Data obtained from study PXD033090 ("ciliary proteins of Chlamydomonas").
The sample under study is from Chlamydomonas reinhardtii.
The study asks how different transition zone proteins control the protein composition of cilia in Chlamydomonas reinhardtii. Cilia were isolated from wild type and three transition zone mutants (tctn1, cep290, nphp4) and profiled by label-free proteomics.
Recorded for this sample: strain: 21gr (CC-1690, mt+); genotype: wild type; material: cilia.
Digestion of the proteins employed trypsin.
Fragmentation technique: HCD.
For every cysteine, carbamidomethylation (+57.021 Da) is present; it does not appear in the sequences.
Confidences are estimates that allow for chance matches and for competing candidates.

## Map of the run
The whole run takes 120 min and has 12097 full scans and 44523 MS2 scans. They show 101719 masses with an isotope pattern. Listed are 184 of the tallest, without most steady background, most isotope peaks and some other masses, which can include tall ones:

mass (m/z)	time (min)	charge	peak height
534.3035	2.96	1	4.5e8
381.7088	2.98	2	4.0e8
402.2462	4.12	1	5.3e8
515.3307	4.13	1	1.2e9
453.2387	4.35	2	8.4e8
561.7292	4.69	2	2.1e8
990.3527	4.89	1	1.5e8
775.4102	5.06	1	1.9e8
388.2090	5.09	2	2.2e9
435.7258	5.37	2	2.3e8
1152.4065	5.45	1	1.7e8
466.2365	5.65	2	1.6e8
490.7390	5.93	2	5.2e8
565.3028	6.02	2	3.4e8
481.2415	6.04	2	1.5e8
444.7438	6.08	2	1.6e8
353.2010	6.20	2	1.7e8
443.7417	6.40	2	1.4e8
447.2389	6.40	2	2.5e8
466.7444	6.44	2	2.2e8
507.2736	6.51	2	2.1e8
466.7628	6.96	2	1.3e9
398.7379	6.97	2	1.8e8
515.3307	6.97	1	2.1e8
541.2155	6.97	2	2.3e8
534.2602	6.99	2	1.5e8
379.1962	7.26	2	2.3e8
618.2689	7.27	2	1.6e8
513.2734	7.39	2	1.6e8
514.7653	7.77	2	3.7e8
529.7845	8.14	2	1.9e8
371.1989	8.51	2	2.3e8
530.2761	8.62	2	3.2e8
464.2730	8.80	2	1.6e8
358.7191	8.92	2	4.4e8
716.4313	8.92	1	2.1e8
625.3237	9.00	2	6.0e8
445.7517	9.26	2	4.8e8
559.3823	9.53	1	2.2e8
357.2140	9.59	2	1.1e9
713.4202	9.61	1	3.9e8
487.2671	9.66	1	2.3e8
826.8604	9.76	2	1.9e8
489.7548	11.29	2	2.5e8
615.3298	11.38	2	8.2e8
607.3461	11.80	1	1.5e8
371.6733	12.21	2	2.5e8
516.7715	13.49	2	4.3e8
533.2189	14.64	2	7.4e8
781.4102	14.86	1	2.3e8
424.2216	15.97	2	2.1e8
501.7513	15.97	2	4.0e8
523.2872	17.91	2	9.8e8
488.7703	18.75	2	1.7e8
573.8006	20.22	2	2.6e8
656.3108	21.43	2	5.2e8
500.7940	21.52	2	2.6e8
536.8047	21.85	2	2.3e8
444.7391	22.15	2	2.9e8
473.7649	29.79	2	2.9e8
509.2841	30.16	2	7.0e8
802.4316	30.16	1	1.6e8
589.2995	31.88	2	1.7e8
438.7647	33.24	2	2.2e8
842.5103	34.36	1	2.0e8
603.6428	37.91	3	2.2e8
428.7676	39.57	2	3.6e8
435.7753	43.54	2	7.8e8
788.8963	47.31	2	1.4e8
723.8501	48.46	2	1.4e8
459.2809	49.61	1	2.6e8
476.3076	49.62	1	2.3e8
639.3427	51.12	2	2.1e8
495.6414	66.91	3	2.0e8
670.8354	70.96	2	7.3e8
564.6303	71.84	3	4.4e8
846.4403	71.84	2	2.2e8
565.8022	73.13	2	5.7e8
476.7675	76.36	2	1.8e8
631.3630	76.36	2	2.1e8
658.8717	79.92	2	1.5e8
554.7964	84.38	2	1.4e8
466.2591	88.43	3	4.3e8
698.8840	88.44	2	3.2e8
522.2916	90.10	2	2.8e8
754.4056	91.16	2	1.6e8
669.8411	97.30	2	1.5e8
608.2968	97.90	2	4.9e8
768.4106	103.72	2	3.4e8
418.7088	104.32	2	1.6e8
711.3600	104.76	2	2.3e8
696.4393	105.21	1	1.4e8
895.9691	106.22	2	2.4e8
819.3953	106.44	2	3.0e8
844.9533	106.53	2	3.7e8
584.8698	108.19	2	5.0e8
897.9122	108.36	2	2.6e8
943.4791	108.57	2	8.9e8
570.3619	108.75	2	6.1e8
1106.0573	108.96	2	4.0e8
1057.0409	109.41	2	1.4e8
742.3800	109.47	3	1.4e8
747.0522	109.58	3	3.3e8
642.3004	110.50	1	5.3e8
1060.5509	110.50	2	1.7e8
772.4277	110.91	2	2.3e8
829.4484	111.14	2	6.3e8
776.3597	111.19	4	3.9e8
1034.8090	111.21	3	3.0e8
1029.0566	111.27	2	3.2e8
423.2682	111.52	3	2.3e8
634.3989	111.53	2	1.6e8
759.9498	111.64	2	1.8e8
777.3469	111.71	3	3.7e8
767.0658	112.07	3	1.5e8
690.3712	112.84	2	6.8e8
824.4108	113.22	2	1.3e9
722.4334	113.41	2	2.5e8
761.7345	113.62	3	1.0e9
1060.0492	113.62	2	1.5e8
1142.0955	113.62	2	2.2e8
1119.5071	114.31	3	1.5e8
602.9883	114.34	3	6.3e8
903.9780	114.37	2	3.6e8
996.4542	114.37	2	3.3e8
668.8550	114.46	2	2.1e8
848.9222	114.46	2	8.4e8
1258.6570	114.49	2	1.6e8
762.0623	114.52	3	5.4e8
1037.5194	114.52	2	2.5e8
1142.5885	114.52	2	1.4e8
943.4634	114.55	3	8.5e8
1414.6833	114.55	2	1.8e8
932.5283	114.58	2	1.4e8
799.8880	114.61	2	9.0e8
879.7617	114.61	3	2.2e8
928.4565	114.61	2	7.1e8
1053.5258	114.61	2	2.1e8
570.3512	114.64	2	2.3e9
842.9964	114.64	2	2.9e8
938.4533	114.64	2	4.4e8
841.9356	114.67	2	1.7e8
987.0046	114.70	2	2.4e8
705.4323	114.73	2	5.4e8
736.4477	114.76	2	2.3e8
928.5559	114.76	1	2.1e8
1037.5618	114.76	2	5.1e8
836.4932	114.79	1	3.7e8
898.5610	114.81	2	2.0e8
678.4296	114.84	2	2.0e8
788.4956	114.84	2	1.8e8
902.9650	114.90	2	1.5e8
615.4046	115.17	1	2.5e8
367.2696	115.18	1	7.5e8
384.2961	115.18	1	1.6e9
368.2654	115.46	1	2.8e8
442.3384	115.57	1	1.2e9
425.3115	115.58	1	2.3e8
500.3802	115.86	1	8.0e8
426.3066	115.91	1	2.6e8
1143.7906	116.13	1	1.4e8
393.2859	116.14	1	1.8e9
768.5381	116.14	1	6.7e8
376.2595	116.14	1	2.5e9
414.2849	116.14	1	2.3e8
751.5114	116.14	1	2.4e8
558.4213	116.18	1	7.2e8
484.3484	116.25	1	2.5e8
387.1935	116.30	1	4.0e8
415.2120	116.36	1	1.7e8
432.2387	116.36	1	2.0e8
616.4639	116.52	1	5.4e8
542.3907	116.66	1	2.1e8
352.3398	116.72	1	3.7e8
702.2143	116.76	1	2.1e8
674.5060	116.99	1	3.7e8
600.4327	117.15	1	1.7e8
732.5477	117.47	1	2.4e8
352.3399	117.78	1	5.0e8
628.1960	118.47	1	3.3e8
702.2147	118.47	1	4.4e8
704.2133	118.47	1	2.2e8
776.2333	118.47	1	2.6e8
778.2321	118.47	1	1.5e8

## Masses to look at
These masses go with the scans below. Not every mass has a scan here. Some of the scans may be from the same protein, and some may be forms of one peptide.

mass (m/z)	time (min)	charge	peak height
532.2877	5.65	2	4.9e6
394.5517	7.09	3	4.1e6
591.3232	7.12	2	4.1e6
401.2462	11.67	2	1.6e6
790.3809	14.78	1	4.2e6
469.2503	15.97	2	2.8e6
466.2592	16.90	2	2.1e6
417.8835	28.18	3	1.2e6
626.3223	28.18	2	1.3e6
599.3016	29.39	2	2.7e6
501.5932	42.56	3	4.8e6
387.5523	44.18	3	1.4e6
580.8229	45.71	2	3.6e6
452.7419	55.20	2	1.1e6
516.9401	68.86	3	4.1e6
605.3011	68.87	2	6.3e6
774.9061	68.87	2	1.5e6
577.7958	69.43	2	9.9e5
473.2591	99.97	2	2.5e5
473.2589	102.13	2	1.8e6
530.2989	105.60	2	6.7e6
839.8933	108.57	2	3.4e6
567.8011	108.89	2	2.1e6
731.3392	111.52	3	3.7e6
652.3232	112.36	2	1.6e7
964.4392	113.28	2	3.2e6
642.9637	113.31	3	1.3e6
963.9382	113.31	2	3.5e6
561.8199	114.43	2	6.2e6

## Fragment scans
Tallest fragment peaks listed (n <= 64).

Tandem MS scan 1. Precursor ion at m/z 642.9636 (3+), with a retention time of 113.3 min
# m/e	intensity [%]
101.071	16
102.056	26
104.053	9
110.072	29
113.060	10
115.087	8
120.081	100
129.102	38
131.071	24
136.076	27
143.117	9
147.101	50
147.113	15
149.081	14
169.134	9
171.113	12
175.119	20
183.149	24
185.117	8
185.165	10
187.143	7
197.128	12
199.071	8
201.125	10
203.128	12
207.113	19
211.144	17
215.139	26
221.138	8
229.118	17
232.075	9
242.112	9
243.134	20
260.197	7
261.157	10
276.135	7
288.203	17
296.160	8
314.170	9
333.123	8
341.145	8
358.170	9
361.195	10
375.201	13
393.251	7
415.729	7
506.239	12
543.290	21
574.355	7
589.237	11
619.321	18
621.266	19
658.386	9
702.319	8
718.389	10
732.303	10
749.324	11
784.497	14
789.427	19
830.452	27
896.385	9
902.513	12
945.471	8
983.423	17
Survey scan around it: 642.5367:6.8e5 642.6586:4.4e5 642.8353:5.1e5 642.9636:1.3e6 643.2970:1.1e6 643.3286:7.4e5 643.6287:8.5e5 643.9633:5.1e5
Proposed peptides:
* ACTAQGLLESFQDMNNK | confident, 99%
Peak identities:
Imm-F	120.081
y1-H2O	129.102
Imm-E	102.056
y5	621.266
y8	983.423
Imm-Q	101.071
y1	147.113
y3	375.201
y4	506.239
y6	749.324
b6	589.237
y2	261.157
y6-NH3	732.303
b2	232.075
y7	896.385
y3-NH3	358.170
Imm-M	104.053
b7	702.319
b3	333.123

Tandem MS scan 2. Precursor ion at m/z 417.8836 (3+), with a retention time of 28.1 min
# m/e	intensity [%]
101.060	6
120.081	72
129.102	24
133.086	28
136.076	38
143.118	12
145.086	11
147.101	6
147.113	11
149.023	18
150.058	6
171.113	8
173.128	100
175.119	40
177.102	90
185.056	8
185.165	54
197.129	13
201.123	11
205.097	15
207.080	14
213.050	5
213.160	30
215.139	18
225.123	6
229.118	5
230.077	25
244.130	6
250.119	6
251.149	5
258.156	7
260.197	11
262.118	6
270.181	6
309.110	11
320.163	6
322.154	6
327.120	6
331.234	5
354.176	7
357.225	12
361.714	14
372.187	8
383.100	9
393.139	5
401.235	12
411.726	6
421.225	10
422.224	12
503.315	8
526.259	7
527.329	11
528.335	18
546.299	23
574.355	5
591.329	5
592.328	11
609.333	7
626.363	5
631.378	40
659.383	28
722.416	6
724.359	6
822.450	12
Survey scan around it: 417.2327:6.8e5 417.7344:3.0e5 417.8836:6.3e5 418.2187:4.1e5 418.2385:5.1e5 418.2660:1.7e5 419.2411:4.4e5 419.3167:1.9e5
Proposed peptides:
* SLDNYLENKR | confident, 99%
Peak identities:
a2	173.128
y1	175.119
Imm-Y	136.076
y5	659.383
y4	546.299
y6	822.450
b2	201.123
internal-ENK	372.187
internal-ENK-H2O	354.176
y8^2+	526.259
y6^2+	411.726
internal-DNY	393.139

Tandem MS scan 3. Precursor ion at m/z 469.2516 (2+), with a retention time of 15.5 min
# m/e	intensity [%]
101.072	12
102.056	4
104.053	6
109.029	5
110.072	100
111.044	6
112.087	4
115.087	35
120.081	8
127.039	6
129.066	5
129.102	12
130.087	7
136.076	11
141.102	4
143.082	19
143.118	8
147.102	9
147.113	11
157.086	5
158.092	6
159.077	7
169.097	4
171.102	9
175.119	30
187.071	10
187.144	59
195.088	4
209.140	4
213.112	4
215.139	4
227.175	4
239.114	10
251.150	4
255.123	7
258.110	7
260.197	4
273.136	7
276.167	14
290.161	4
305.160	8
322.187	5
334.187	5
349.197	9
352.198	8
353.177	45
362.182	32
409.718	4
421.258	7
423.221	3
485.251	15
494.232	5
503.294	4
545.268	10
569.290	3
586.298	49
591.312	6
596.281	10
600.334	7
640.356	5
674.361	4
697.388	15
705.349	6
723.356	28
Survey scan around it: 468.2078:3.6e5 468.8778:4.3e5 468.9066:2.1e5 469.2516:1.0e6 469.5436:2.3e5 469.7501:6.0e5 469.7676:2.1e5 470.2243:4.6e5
Proposed peptides:
* TLHTYFR | confident, 99%
Peak identities:
Imm-H	110.072
a2	187.144
y4	586.298
y5-H2O^2+	353.177
y5^2+	362.182
y1	175.119
y5	723.356
y3	485.251
Imm-Y	136.076
internal-HT	239.114
y2-NH3	305.160
Imm-F	120.081
b3	352.198
y1-NH3	158.092
y5-H2O	705.349
b3-H2O	334.187
y2	322.187
internal-LH	251.150
b2	215.139
y6-H2O^2+	409.718
Imm-R-NH3	112.087

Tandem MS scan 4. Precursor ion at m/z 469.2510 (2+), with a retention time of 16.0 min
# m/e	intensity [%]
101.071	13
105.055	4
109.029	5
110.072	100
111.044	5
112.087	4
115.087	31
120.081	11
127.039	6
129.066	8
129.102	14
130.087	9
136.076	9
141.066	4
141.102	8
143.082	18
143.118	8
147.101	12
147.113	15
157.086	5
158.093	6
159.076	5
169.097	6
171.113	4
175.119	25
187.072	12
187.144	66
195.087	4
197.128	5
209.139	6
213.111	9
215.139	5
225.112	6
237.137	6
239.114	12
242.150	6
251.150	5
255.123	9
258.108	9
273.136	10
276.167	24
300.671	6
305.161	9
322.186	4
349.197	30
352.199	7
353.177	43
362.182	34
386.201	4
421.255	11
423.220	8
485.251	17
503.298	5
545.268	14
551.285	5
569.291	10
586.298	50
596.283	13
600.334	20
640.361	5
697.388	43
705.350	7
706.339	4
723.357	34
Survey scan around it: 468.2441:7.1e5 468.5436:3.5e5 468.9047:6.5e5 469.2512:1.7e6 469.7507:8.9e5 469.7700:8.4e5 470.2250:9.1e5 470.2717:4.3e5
Same precursor as scan 3. Shared peaks include that scan's b2, b3, y1, y2, y3, y4, y5 and y5^2+.
Proposed peptides:
* TLHTYFR | confident, 99%
Peak identities:
Imm-H	110.072
a2	187.144
y4	586.298
y5-H2O^2+	353.177
y5	723.357
y5^2+	362.182
y1	175.119
y3	485.251
internal-HT	239.114
Imm-F	120.081
Imm-Y	136.076
y2-NH3	305.161
y5-H2O	705.350
b3	352.199
y1-NH3	158.093
b2-H2O	197.128
internal-LH	251.150
b2	215.139
Imm-R-NH3	112.087
y2	322.186

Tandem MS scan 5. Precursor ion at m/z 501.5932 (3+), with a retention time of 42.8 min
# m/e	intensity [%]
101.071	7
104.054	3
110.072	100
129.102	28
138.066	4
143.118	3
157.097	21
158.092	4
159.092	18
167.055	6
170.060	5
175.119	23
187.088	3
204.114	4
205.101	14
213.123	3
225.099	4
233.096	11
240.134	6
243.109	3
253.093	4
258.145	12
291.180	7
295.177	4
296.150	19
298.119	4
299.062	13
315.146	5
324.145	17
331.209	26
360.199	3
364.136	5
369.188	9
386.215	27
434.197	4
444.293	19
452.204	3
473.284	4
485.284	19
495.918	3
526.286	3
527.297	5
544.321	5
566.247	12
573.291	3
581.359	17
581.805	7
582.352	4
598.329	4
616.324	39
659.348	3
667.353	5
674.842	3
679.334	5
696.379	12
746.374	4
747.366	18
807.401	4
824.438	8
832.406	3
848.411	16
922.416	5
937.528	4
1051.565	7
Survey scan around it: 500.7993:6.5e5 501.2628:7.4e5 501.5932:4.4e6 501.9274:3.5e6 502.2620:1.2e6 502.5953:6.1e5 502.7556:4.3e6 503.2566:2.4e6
Proposed peptides:
* HWQNLQDHIGVR | confident, 99%
Peak identities:
Imm-H	110.072
internal-GV-CO	129.102
y3	331.209
y1	175.119
internal-GV	157.097
y4	444.293
a2	296.150
Imm-W	159.092
b2	324.145
y6	696.379
b4	566.247
y7	824.438
Imm-Q	101.071
y5^2+	291.180
y9	1051.565
y10-NH3^2+	581.805
b5	679.334
internal-WQ	315.146
b7	922.416
b3-H2O	434.197
internal-DH-CO	225.099
y8	937.528
y1-NH3	158.092
internal-DH	253.093
p-NH3^3+	495.918
y11-NH3^2+	674.842
y9^2+	526.286
internal-QN	243.109
b3	452.204

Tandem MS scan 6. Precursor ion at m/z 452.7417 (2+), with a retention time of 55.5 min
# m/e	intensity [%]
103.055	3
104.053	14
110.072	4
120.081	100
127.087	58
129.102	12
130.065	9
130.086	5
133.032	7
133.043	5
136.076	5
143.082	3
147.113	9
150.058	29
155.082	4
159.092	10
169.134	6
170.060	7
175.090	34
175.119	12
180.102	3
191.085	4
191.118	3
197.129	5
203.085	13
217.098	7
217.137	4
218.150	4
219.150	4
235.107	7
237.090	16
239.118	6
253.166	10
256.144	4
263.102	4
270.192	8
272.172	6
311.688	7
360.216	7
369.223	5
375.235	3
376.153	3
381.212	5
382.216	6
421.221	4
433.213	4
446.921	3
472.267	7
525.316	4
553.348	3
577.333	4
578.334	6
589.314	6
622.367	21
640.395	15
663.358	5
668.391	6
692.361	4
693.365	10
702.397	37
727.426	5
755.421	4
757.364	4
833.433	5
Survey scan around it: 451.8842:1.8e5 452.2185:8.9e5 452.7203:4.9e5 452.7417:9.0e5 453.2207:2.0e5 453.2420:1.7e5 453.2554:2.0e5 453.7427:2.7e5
Proposed peptides:
* AMLRPVSM | confident, 99%
Peak identities:
y6	702.397
a2	175.090
y1	150.058
y2	237.090
a6	640.395
Imm-M	104.053
b2	203.085
b4	472.267
b6	668.391
y5	589.314
a7	727.426
y7	833.433
b7	755.421
y4	433.213

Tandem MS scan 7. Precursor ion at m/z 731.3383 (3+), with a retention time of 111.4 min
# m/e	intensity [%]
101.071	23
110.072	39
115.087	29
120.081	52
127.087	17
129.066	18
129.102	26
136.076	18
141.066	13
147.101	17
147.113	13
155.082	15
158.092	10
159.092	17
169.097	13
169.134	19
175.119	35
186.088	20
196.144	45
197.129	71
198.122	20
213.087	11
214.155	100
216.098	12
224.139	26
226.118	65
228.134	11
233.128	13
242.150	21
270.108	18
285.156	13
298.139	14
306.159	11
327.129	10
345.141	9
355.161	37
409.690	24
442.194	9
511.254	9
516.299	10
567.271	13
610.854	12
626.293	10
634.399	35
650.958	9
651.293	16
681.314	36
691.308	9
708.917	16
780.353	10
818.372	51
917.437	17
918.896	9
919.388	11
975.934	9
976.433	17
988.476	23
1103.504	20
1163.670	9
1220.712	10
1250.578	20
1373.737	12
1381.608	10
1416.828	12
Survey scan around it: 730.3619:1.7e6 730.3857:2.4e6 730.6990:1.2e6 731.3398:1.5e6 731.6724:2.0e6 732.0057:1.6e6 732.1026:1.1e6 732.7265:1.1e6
Proposed peptides:
* QLPQESQMFDAVHNNFMR | confident, 99%
Peak identities:
a2	214.155
internal-PQ	226.118
Imm-F	120.081
y6	818.372
Imm-H	110.072
internal-PQE	355.161
y5	681.314
y1	175.119
b2-H2O	224.139
y6^2+	409.690
a1	101.071
y8	988.476
b2	242.150
y9	1103.504
internal-PQ-CO	198.122
y10	1250.578
y16^2+ iso1	976.433
y7	917.437
y16^3+ iso1	651.293
y4	567.271
internal-SQ	216.098
y2	306.159
y11	1381.608
y1-NH3	158.092
internal-QES-H2O	327.129
y16^2+	975.934
y16^3+	650.958
y11^2+	691.308
internal-PQES	442.194
internal-QES	345.141
y15-NH3^2+	918.896

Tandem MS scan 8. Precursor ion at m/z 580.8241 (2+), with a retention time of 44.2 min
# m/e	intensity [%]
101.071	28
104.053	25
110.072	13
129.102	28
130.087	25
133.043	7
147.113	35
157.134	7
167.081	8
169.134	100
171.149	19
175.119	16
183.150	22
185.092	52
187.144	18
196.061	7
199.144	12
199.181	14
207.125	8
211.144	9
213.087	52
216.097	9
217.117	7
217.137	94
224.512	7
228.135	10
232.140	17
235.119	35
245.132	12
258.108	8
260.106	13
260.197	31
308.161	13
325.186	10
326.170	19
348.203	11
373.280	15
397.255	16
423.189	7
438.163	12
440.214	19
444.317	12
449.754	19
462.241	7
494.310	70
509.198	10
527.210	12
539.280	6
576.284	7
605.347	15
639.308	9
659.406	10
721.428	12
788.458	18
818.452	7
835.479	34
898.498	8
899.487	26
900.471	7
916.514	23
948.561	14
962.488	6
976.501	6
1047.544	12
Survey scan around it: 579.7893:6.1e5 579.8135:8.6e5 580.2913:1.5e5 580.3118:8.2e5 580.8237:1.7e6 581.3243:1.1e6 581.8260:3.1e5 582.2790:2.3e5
Proposed peptides:
* DPLNVQPHLK | confident, 99%
Peak identities:
y4	494.310
a2	185.092
b2	213.087
y1	147.113
y7	835.479
y2	260.197
Imm-Q	101.071
y1-H2O	129.102
y1-NH3	130.087
b4	440.214
b3	326.170
y3	397.255
y8	948.561
Imm-H	110.072
b3-H2O	308.161
y6	721.428
internal-PHL	348.203
internal-PLN	325.186
b4-NH3	423.189
y7-NH3	818.452
b5	539.280

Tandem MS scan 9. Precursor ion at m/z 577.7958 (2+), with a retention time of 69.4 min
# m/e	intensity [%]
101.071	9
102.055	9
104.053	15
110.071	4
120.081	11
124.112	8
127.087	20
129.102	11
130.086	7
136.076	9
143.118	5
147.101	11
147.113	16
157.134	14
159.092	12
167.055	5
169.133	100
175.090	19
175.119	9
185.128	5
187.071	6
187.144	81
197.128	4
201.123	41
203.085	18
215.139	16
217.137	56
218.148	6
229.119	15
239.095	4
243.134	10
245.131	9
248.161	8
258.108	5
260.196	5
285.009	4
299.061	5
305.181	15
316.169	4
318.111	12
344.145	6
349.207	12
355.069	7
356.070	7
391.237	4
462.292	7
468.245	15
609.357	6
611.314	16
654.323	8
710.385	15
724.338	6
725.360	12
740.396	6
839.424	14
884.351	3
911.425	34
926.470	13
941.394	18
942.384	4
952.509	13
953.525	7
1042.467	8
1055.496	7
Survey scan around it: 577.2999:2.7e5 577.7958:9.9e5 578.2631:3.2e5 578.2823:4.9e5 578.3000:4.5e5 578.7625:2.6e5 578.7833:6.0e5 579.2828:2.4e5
Proposed peptides:
* VEDAMFLTTK | confident, 99%
Peak identities:
a2	201.123
y1	147.113
Imm-M	104.053
y5^2+	305.181
b2	229.119
y8	926.470
internal-DAM	318.111
y3	349.207
Imm-F	120.081
y1-H2O	129.102
Imm-E	102.055
y2	248.161
y9	1055.496
y1-NH3	130.086
y4	462.292
y5	609.357
b3	344.145
y6	740.396
Probable second peptide in the scan: LMGEAWYSAK, 2+, precursor 578.28. Ions: y2 218.148, b2 245.131, y4 468.245, y5 654.323, y6 725.360, y8 911.425, y9 1042.467

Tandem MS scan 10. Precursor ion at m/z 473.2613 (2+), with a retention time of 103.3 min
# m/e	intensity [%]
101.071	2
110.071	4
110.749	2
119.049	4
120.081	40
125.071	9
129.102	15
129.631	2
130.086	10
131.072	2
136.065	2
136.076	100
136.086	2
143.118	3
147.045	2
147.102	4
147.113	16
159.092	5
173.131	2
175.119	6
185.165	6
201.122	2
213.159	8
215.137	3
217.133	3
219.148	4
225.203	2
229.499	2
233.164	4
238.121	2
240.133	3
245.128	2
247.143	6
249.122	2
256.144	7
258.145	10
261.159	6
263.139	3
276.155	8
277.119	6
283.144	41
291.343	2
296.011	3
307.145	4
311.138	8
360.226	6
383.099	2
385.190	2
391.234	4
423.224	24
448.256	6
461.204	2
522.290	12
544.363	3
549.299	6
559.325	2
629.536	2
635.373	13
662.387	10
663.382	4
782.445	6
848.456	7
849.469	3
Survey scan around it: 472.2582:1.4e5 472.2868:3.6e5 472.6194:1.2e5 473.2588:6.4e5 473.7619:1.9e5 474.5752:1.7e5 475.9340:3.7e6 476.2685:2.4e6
Proposed peptides:
* YFIVFEK | fairly confident, 90%
Peak identities:
Imm-Y	136.076
a2	283.144
Imm-F	120.081
y3	423.224
y1	147.113
y1-H2O	129.102
y5	635.373
y4	522.290
y2-H2O	258.145
y1-NH3	130.086
internal-IV	213.159
b2	311.138
y2	276.155
internal-VF	247.143
internal-FE	277.119
internal-IV-CO	185.165
y6	782.445
internal-FI	261.159
internal-FIV	360.226
internal-FI-CO	233.164
internal-VF-CO	219.148
internal-FE-CO	249.122

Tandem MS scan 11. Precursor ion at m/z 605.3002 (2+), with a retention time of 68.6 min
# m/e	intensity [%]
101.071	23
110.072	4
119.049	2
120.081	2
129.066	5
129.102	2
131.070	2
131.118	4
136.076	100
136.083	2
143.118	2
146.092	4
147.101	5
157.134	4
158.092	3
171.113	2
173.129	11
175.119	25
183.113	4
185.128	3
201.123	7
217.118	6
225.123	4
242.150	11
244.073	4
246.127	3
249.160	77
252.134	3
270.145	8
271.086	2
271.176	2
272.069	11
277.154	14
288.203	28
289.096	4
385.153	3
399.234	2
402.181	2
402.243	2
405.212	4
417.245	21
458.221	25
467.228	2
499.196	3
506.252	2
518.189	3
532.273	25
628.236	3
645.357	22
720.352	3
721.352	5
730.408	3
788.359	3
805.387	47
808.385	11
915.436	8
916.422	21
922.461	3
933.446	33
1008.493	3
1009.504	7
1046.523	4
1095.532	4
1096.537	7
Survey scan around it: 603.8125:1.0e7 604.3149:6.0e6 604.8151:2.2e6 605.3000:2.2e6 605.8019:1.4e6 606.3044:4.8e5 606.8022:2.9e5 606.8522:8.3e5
Proposed peptides:
* YLQCIDEIR | confident, 99%
Peak identities:
Imm-Y	136.076
a2	249.160
y6	805.387
y7	933.446
y2	288.203
y7-H2O^2+	458.221
y4	532.273
y1	175.119
Imm-Q	101.071
y5	645.357
y7-NH3	916.422
y3	417.245
b2	277.154
internal-LQ	242.150
y7-H2O	915.436
b3	405.212
y8	1046.523
internal-QC	289.096
y1-NH3	158.092
internal-CIDE	518.189
y6-NH3	788.359
internal-LQC	402.181
y3-H2O	399.234
y2-NH3	271.176
y7^2+	467.228

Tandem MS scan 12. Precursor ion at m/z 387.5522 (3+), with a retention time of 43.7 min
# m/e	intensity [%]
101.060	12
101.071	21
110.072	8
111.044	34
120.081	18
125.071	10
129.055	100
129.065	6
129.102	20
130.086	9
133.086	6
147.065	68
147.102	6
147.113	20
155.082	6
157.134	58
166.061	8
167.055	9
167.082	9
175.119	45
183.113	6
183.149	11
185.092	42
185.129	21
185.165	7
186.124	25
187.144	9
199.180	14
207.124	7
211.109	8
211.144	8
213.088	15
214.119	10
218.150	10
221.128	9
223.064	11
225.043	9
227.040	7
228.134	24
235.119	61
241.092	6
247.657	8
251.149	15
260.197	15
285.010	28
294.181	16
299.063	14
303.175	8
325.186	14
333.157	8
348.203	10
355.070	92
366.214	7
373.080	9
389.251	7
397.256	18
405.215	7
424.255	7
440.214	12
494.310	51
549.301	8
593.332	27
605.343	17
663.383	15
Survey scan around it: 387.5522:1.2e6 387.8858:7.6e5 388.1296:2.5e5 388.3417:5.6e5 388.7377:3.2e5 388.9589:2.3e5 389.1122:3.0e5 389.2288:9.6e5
Same neutral mass as scan 8, at another charge and at about the same time. The peaks in common include that scan's b2, b4, y1, y2, y3 and y4.
Proposed peptides:
* DPLNVQPHLK | confident, 99%
Peak identities:
y4	494.310
a2	185.092
Imm-Q	101.071
y1-H2O	129.102
y1	147.113
y3	397.256
y5-NH3	605.343
b2	213.088
y2	260.197
b4	440.214
y1-NH3	130.086
y4^2+	247.657
Imm-H	110.072
y5-NH3^2+	303.175

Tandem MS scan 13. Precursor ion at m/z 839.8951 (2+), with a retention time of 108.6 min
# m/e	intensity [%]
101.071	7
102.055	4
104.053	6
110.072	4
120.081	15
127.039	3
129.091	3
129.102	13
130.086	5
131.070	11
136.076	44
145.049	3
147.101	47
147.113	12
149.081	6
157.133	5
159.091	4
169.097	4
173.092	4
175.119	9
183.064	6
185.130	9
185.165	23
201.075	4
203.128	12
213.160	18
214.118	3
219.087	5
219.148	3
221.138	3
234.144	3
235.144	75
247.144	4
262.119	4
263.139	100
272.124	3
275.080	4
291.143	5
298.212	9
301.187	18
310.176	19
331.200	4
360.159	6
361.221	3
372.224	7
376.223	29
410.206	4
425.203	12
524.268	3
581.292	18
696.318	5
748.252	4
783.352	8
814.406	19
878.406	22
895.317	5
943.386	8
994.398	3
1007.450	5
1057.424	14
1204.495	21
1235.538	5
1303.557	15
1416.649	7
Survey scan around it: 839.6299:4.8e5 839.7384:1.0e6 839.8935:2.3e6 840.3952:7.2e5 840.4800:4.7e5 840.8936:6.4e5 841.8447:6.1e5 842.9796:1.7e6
Proposed peptides:
* YVIVFNCSDGVDYK | confident, 99%
Peak identities:
b2	263.139
a2	235.144
Imm-Y	136.076
b3	376.223
internal-VI-CO	185.165
y10	1204.495
y2	310.176
y5	581.292
internal-VI	213.160
y11	1303.557
Imm-F	120.081
y9	1057.424
y1-H2O	129.102
y3	425.203
y1	147.113
y7	783.352
y8	943.386
y12	1416.649
y6	696.318
y1-NH3	130.086
internal-NC	275.080
internal-FN	262.119
internal-VF	247.144
internal-DGV	272.124
y4	524.268
internal-VF-CO	219.148

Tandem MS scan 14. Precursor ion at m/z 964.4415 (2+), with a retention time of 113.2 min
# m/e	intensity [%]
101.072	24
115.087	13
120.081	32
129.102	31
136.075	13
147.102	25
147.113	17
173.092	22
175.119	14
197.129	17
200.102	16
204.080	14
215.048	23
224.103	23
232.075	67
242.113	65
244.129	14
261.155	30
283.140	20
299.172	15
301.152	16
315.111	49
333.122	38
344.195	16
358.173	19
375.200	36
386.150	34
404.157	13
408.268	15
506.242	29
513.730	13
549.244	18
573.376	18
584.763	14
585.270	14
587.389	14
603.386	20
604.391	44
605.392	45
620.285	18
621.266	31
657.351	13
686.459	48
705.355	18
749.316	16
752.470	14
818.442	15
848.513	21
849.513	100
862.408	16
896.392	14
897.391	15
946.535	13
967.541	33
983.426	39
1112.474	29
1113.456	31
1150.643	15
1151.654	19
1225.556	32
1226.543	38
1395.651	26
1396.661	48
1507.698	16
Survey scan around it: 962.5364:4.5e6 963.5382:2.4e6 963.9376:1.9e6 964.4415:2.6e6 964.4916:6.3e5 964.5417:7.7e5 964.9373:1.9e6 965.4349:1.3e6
Proposed peptides:
* ACTAQGLLESFQDMNNK selected as M+1 | confident, 99%
Peak identities:
b2	232.075
b3-H2O	315.111
y12 iso1	1396.661
y8	983.426
b3	333.122
y3	375.200
b4-H2O	386.150
y10	1225.556
Imm-F	120.081
y5	621.266
y1-H2O	129.102
y2	261.155
y9	1112.474
y4	506.242
y12	1395.651
Imm-Q	101.072
internal-TAQ-H2O	283.140
y3-NH3	358.173
y1	147.113
y6	749.316
internal-TAQ	301.152
internal-QGL	299.172
y7 iso1	897.391
y2-NH3	244.129
a2	204.080
y7	896.392
b4	404.157

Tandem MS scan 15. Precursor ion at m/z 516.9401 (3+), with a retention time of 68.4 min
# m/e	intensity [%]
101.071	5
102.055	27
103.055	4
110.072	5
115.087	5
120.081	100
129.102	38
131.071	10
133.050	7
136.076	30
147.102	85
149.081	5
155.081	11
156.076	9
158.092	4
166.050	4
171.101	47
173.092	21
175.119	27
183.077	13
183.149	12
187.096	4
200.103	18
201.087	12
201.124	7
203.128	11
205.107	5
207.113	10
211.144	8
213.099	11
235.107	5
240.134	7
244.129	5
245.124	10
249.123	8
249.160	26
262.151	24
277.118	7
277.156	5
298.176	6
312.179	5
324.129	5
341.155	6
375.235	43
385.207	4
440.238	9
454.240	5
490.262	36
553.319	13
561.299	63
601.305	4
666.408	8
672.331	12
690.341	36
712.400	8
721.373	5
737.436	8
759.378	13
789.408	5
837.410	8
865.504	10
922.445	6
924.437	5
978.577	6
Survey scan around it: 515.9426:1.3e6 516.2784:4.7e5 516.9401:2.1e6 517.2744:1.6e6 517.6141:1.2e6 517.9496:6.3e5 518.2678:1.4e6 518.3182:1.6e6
Proposed peptides:
* AQKPLSSFEADISR | confident, 99%
Peak identities:
Imm-F	120.081
y5	561.299
y3	375.235
y4	490.262
y6	690.341
Imm-E	102.055
y1	175.119
y2	262.151
internal-EA-CO	173.092
b2	200.103
b2-NH3	183.077
internal-EA	201.087
internal-PL-CO	183.149
y6-H2O	672.331
y2-NH3	245.124
internal-SF-CO	207.113
y7	837.410
internal-FE-CO	249.123
internal-PL	211.144
b7	712.400
internal-FE	277.118
internal-LS	201.124
internal-PLS	298.176
y8	924.437
Imm-Q	101.071
internal-SF	235.107
internal-PLSS	385.207
y1-NH3	158.092

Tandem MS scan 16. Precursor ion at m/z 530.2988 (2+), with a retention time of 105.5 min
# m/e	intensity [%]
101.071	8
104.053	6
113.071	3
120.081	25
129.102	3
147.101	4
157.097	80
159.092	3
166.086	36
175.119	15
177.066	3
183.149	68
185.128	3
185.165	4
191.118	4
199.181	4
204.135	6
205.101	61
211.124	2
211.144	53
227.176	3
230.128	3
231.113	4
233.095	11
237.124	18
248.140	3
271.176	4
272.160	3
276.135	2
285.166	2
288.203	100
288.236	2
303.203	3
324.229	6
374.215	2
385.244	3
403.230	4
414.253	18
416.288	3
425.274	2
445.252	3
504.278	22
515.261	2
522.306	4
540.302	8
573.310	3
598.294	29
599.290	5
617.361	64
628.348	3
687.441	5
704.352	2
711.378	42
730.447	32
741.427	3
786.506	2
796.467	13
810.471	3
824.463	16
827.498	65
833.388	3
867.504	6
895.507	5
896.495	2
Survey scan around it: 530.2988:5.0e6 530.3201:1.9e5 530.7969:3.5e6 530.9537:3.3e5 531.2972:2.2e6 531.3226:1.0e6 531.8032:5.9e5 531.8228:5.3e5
Proposed peptides:
* TMPLITDLR | confident, 99%
Peak identities:
y2	288.203
internal-PL-CO	183.149
y7	827.498
y5	617.361
a2	205.101
internal-PL	211.144
y6	730.447
y4	504.278
y7^2+	414.253
y1	175.119
b2	233.095
internal-PLITD	540.302
Imm-M	104.053
internal-PLI	324.229
y3	403.230
internal-LI-CO	199.181
y2-NH3	271.176
y7-NH3	810.471
internal-LI	227.176
internal-PLIT	425.274

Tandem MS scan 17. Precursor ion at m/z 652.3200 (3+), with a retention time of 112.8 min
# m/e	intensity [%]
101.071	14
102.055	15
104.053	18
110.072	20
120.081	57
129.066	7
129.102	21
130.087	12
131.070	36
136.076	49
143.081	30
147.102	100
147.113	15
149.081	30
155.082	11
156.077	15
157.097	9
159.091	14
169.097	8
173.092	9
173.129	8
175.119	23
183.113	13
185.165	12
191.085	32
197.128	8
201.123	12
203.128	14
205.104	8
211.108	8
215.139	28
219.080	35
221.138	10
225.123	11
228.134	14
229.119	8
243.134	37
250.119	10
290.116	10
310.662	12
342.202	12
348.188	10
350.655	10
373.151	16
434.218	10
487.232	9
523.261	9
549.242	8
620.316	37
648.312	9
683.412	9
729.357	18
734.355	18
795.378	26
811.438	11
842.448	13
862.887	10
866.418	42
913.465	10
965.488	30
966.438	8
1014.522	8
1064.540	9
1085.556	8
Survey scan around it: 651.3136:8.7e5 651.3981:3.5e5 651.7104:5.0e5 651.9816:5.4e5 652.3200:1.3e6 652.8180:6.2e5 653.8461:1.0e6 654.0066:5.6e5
Proposed peptides:
* LNPSCGIFVTMNPGYAGR selected as M+1 | leaning, 80%
Peak identities:
Imm-F	120.081
Imm-Y	136.076
y6	620.316
y1	175.119
Imm-M	104.053
y7	734.355
b2	228.134
y6^2+	310.662
y5	523.261
y9	966.438
b2-NH3	211.108

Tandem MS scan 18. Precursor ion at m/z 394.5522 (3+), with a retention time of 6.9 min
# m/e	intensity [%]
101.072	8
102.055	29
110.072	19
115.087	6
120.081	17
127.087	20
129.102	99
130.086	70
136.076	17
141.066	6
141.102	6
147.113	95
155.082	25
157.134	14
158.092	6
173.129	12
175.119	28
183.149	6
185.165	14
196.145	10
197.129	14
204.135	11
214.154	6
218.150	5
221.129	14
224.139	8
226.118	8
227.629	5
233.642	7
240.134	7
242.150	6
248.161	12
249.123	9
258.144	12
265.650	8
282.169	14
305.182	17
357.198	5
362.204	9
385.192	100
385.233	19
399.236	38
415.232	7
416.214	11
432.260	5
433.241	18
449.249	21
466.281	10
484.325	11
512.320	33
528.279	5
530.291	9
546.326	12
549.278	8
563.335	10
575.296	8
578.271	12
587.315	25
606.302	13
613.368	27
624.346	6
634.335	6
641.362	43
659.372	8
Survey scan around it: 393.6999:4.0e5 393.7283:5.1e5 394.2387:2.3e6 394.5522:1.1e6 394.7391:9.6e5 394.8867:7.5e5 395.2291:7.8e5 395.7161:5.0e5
Proposed peptides:
* RGGNPLGPAGTGK | confident, 99%
Peak identities:
b4	385.192
y1-H2O	129.102
y1	147.113
y1-NH3	130.086
y7	587.315
y5	433.241
y3	305.182
y2	204.135
y5-NH3	416.214
y6	530.291
y4	362.204
internal-GPA	226.118
y6^2+	265.650
y5-H2O	415.232
a4	357.198

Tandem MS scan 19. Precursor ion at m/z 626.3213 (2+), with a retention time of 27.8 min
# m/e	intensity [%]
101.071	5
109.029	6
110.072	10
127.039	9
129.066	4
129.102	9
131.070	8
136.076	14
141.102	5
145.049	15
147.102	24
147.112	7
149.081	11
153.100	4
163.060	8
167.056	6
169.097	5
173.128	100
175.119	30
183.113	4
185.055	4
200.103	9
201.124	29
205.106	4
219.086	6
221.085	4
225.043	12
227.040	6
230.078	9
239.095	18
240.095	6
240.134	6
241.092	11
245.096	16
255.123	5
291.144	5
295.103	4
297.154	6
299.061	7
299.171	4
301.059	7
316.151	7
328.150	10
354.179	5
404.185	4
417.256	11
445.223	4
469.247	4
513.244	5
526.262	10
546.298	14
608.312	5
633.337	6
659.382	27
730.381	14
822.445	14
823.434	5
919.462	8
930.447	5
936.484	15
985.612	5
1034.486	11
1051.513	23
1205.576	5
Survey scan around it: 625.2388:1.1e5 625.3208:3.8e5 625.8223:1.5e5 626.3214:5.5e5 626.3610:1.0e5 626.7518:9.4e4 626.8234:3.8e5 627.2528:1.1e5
Same neutral mass as scan 2, in a different charge state and at about the same time. Recurring here: that scan's b2, y1, y4, y5, y6 and y8^2+.
Proposed peptides:
* SLDNYLENKR | confident, 99%
Peak identities:
a2	173.128
y1	175.119
b2	201.124
y5	659.382
y8	1051.513
y7	936.484
y4	546.298
y6	822.445
Imm-Y	136.076
y8-NH3	1034.486
y3	417.256
y8^2+	526.262
internal-DN	230.078
y7-NH3	919.462
b3	316.151
b2-H2O	183.113

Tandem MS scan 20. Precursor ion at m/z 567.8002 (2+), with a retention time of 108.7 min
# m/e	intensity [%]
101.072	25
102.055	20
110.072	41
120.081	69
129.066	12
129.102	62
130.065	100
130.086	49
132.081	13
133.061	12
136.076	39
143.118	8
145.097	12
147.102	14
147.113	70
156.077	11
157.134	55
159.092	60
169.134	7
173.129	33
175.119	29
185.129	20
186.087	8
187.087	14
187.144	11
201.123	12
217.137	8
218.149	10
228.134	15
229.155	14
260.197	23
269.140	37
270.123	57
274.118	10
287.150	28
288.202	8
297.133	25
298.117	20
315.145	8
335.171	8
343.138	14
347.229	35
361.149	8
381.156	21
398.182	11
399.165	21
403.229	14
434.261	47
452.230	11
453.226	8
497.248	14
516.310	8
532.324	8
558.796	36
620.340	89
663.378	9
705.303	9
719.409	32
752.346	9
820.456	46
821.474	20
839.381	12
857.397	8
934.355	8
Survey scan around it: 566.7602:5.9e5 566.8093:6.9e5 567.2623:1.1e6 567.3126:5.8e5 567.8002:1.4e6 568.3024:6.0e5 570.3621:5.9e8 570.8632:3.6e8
Proposed peptides:
* QWTVWSSLK | confident, 99%
Peak identities:
y5	620.340
y1	147.113
y1-H2O	129.102
Imm-W	159.092
y1-NH3	130.086
y4	434.261
y7	820.456
p-H2O^2+	558.796
y3	347.229
internal-TV-CO	173.129
y6	719.409
a2	287.150
b2-H2O	297.133
a1	101.072
y2	260.197
b3-NH3	399.165
b2-NH3	298.117
internal-WSS-H2O	343.138
b4-H2O	497.248
internal-TV	201.123
b3-H2O	398.182
internal-WS	274.118
b7-H2O	857.397
b2	315.145
internal-WSS	361.149

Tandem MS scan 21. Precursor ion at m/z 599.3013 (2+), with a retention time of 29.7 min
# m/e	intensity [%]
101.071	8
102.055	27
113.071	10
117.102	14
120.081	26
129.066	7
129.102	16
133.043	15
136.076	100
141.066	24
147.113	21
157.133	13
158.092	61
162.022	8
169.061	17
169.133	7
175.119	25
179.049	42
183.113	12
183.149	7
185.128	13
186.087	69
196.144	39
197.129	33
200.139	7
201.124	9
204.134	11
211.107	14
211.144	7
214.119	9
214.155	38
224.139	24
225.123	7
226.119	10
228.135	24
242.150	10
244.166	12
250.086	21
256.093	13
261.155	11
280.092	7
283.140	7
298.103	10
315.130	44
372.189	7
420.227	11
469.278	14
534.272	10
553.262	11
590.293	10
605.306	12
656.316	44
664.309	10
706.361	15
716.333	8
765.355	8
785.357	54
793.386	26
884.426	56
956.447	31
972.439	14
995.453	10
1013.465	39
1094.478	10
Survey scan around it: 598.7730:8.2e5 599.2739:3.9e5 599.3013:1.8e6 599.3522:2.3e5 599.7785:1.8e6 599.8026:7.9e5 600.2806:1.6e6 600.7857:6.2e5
Proposed peptides:
* QLYSTANCLK | confident, 99%
Peak identities:
Imm-Y	136.076
a2	214.155
y8	956.447
y7	793.386
b2-H2O	224.139
y1	147.113
y1-H2O	129.102
y6	706.361
Imm-C(cam)	133.043
y5	605.306
y3	420.227
y4	534.272
b2	242.150
p-H2O^2+	590.293
a1	101.071
b2-NH3	225.123
Probable second peptide in the scan: NAEVEGNFYR, 2+, precursor 599.78. Ions: y1 175.119, b2 186.087, b3 315.130, y5 656.316, y6 785.357, y7 884.426, y8 1013.465

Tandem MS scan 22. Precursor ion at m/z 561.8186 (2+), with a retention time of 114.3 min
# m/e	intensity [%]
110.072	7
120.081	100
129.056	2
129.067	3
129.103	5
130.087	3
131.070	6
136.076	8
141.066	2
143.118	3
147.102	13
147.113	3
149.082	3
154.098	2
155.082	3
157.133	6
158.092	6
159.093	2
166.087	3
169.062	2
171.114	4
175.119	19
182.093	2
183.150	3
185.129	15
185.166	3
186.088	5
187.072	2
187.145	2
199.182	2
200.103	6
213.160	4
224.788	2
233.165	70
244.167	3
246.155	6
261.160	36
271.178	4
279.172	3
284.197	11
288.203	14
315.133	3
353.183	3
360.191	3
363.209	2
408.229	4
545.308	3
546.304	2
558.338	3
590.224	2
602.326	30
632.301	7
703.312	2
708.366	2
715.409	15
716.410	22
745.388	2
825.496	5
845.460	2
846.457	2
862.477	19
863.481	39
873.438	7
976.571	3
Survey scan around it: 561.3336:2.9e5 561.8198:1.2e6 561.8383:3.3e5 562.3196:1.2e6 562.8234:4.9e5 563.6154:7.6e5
Proposed peptides:
* FLFLGQEIR | confident, 99%
Peak identities:
Imm-F	120.081
a2	233.165
b2	261.160
y5	602.326
y7	862.477
y1	175.119
y6	715.409
y2	288.203
y1-NH3	158.092
internal-GQ	186.088
y2-NH3	271.178
b3	408.229
internal-LG	171.114
internal-LG-CO	143.118
internal-GQE	315.133
y4	545.308
y7-NH3	845.460

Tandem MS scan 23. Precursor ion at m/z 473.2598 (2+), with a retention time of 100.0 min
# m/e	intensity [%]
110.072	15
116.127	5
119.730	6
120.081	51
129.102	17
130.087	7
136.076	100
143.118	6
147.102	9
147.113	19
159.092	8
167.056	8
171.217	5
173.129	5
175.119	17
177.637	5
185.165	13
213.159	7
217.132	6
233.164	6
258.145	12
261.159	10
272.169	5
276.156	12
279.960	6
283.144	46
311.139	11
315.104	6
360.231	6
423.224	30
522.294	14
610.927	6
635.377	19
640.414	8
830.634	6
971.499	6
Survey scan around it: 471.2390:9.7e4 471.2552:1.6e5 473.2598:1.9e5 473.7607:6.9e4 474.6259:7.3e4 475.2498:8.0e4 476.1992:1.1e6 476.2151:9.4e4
Same precursor as scan 10, but 3 min earlier. Shared peaks include scan 10's b2, y1, y2, y3, y4 and y5.
Proposed peptides:
* YFIVFEK | confident, 99%
Peak identities:
Imm-Y	136.076
Imm-F	120.081
a2	283.144
y3	423.224
y5	635.377
y1	147.113
y1-H2O	129.102
y4	522.294
internal-IV-CO	185.165
y2	276.156
y2-H2O	258.145
b2	311.139
internal-FI	261.159
y1-NH3	130.087
internal-IV	213.159
internal-FIV	360.231
internal-FI-CO	233.164

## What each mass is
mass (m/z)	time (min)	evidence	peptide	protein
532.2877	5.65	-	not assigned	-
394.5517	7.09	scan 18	RGGNPLGPAGTGK	DHC10
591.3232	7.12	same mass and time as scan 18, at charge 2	RGGNPLGPAGTGK	DHC10
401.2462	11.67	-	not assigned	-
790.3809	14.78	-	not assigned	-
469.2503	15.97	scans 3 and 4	TLHTYFR	DHC10
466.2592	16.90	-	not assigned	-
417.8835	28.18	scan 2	SLDNYLENKR	DHC10
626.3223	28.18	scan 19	SLDNYLENKR	DHC10
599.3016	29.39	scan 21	QLYSTANCLK	DHC10
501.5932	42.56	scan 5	HWQNLQDHIGVR	DHC10
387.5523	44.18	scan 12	DPLNVQPHLK	DHC10
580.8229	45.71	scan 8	DPLNVQPHLK	DHC10
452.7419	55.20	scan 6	AMLRPVSM	DHC10
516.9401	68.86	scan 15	AQKPLSSFEADISR	DHC10
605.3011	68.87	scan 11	YLQCIDEIR	DHC10
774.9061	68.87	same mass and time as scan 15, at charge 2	AQKPLSSFEADISR	DHC10
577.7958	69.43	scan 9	VEDAMFLTTK	DHC10
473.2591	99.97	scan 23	YFIVFEK	DHC10
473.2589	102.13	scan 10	YFIVFEK	DHC10
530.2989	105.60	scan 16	TMPLITDLR	DHC10
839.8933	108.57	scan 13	YVIVFNCSDGVDYK	DHC10
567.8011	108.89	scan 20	QWTVWSSLK	DHC10
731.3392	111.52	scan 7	QLPQESQMFDAVHNNFMR	DHC10
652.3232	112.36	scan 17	LNPSCGIFVTMNPGYAGR selected as M+1 (uncertain)	DHC10, if the peptide is right
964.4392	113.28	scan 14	ACTAQGLLESFQDMNNK selected as M+1	DHC10
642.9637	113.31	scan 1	ACTAQGLLESFQDMNNK	DHC10
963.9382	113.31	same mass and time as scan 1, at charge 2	ACTAQGLLESFQDMNNK	DHC10
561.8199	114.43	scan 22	FLFLGQEIR	DHC10

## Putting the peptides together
- Scans 1, 2, 3, 4, 5, 6, 7, 8, 9, 10, 11, 12, 13, 14, 15, 16, 18, 19, 20, 21, 22 and 23: 17 peptides of Dynein-1-beta heavy chain, flagellar inner arm I1 complex (DHC10, Q9MBF8). These scans cover residues 1029-1051, 1098-1104, 1329-1337, 1346-1354, 1362-1373, 1463-1469, 1511-1528, 1532-1558, 1565-1574, 1597-1606, 1659-1668, 1839-1851, 1865-1878, 1928-1936 and 1963-1970 of its 4513 residues. Scan 17 may belong here too.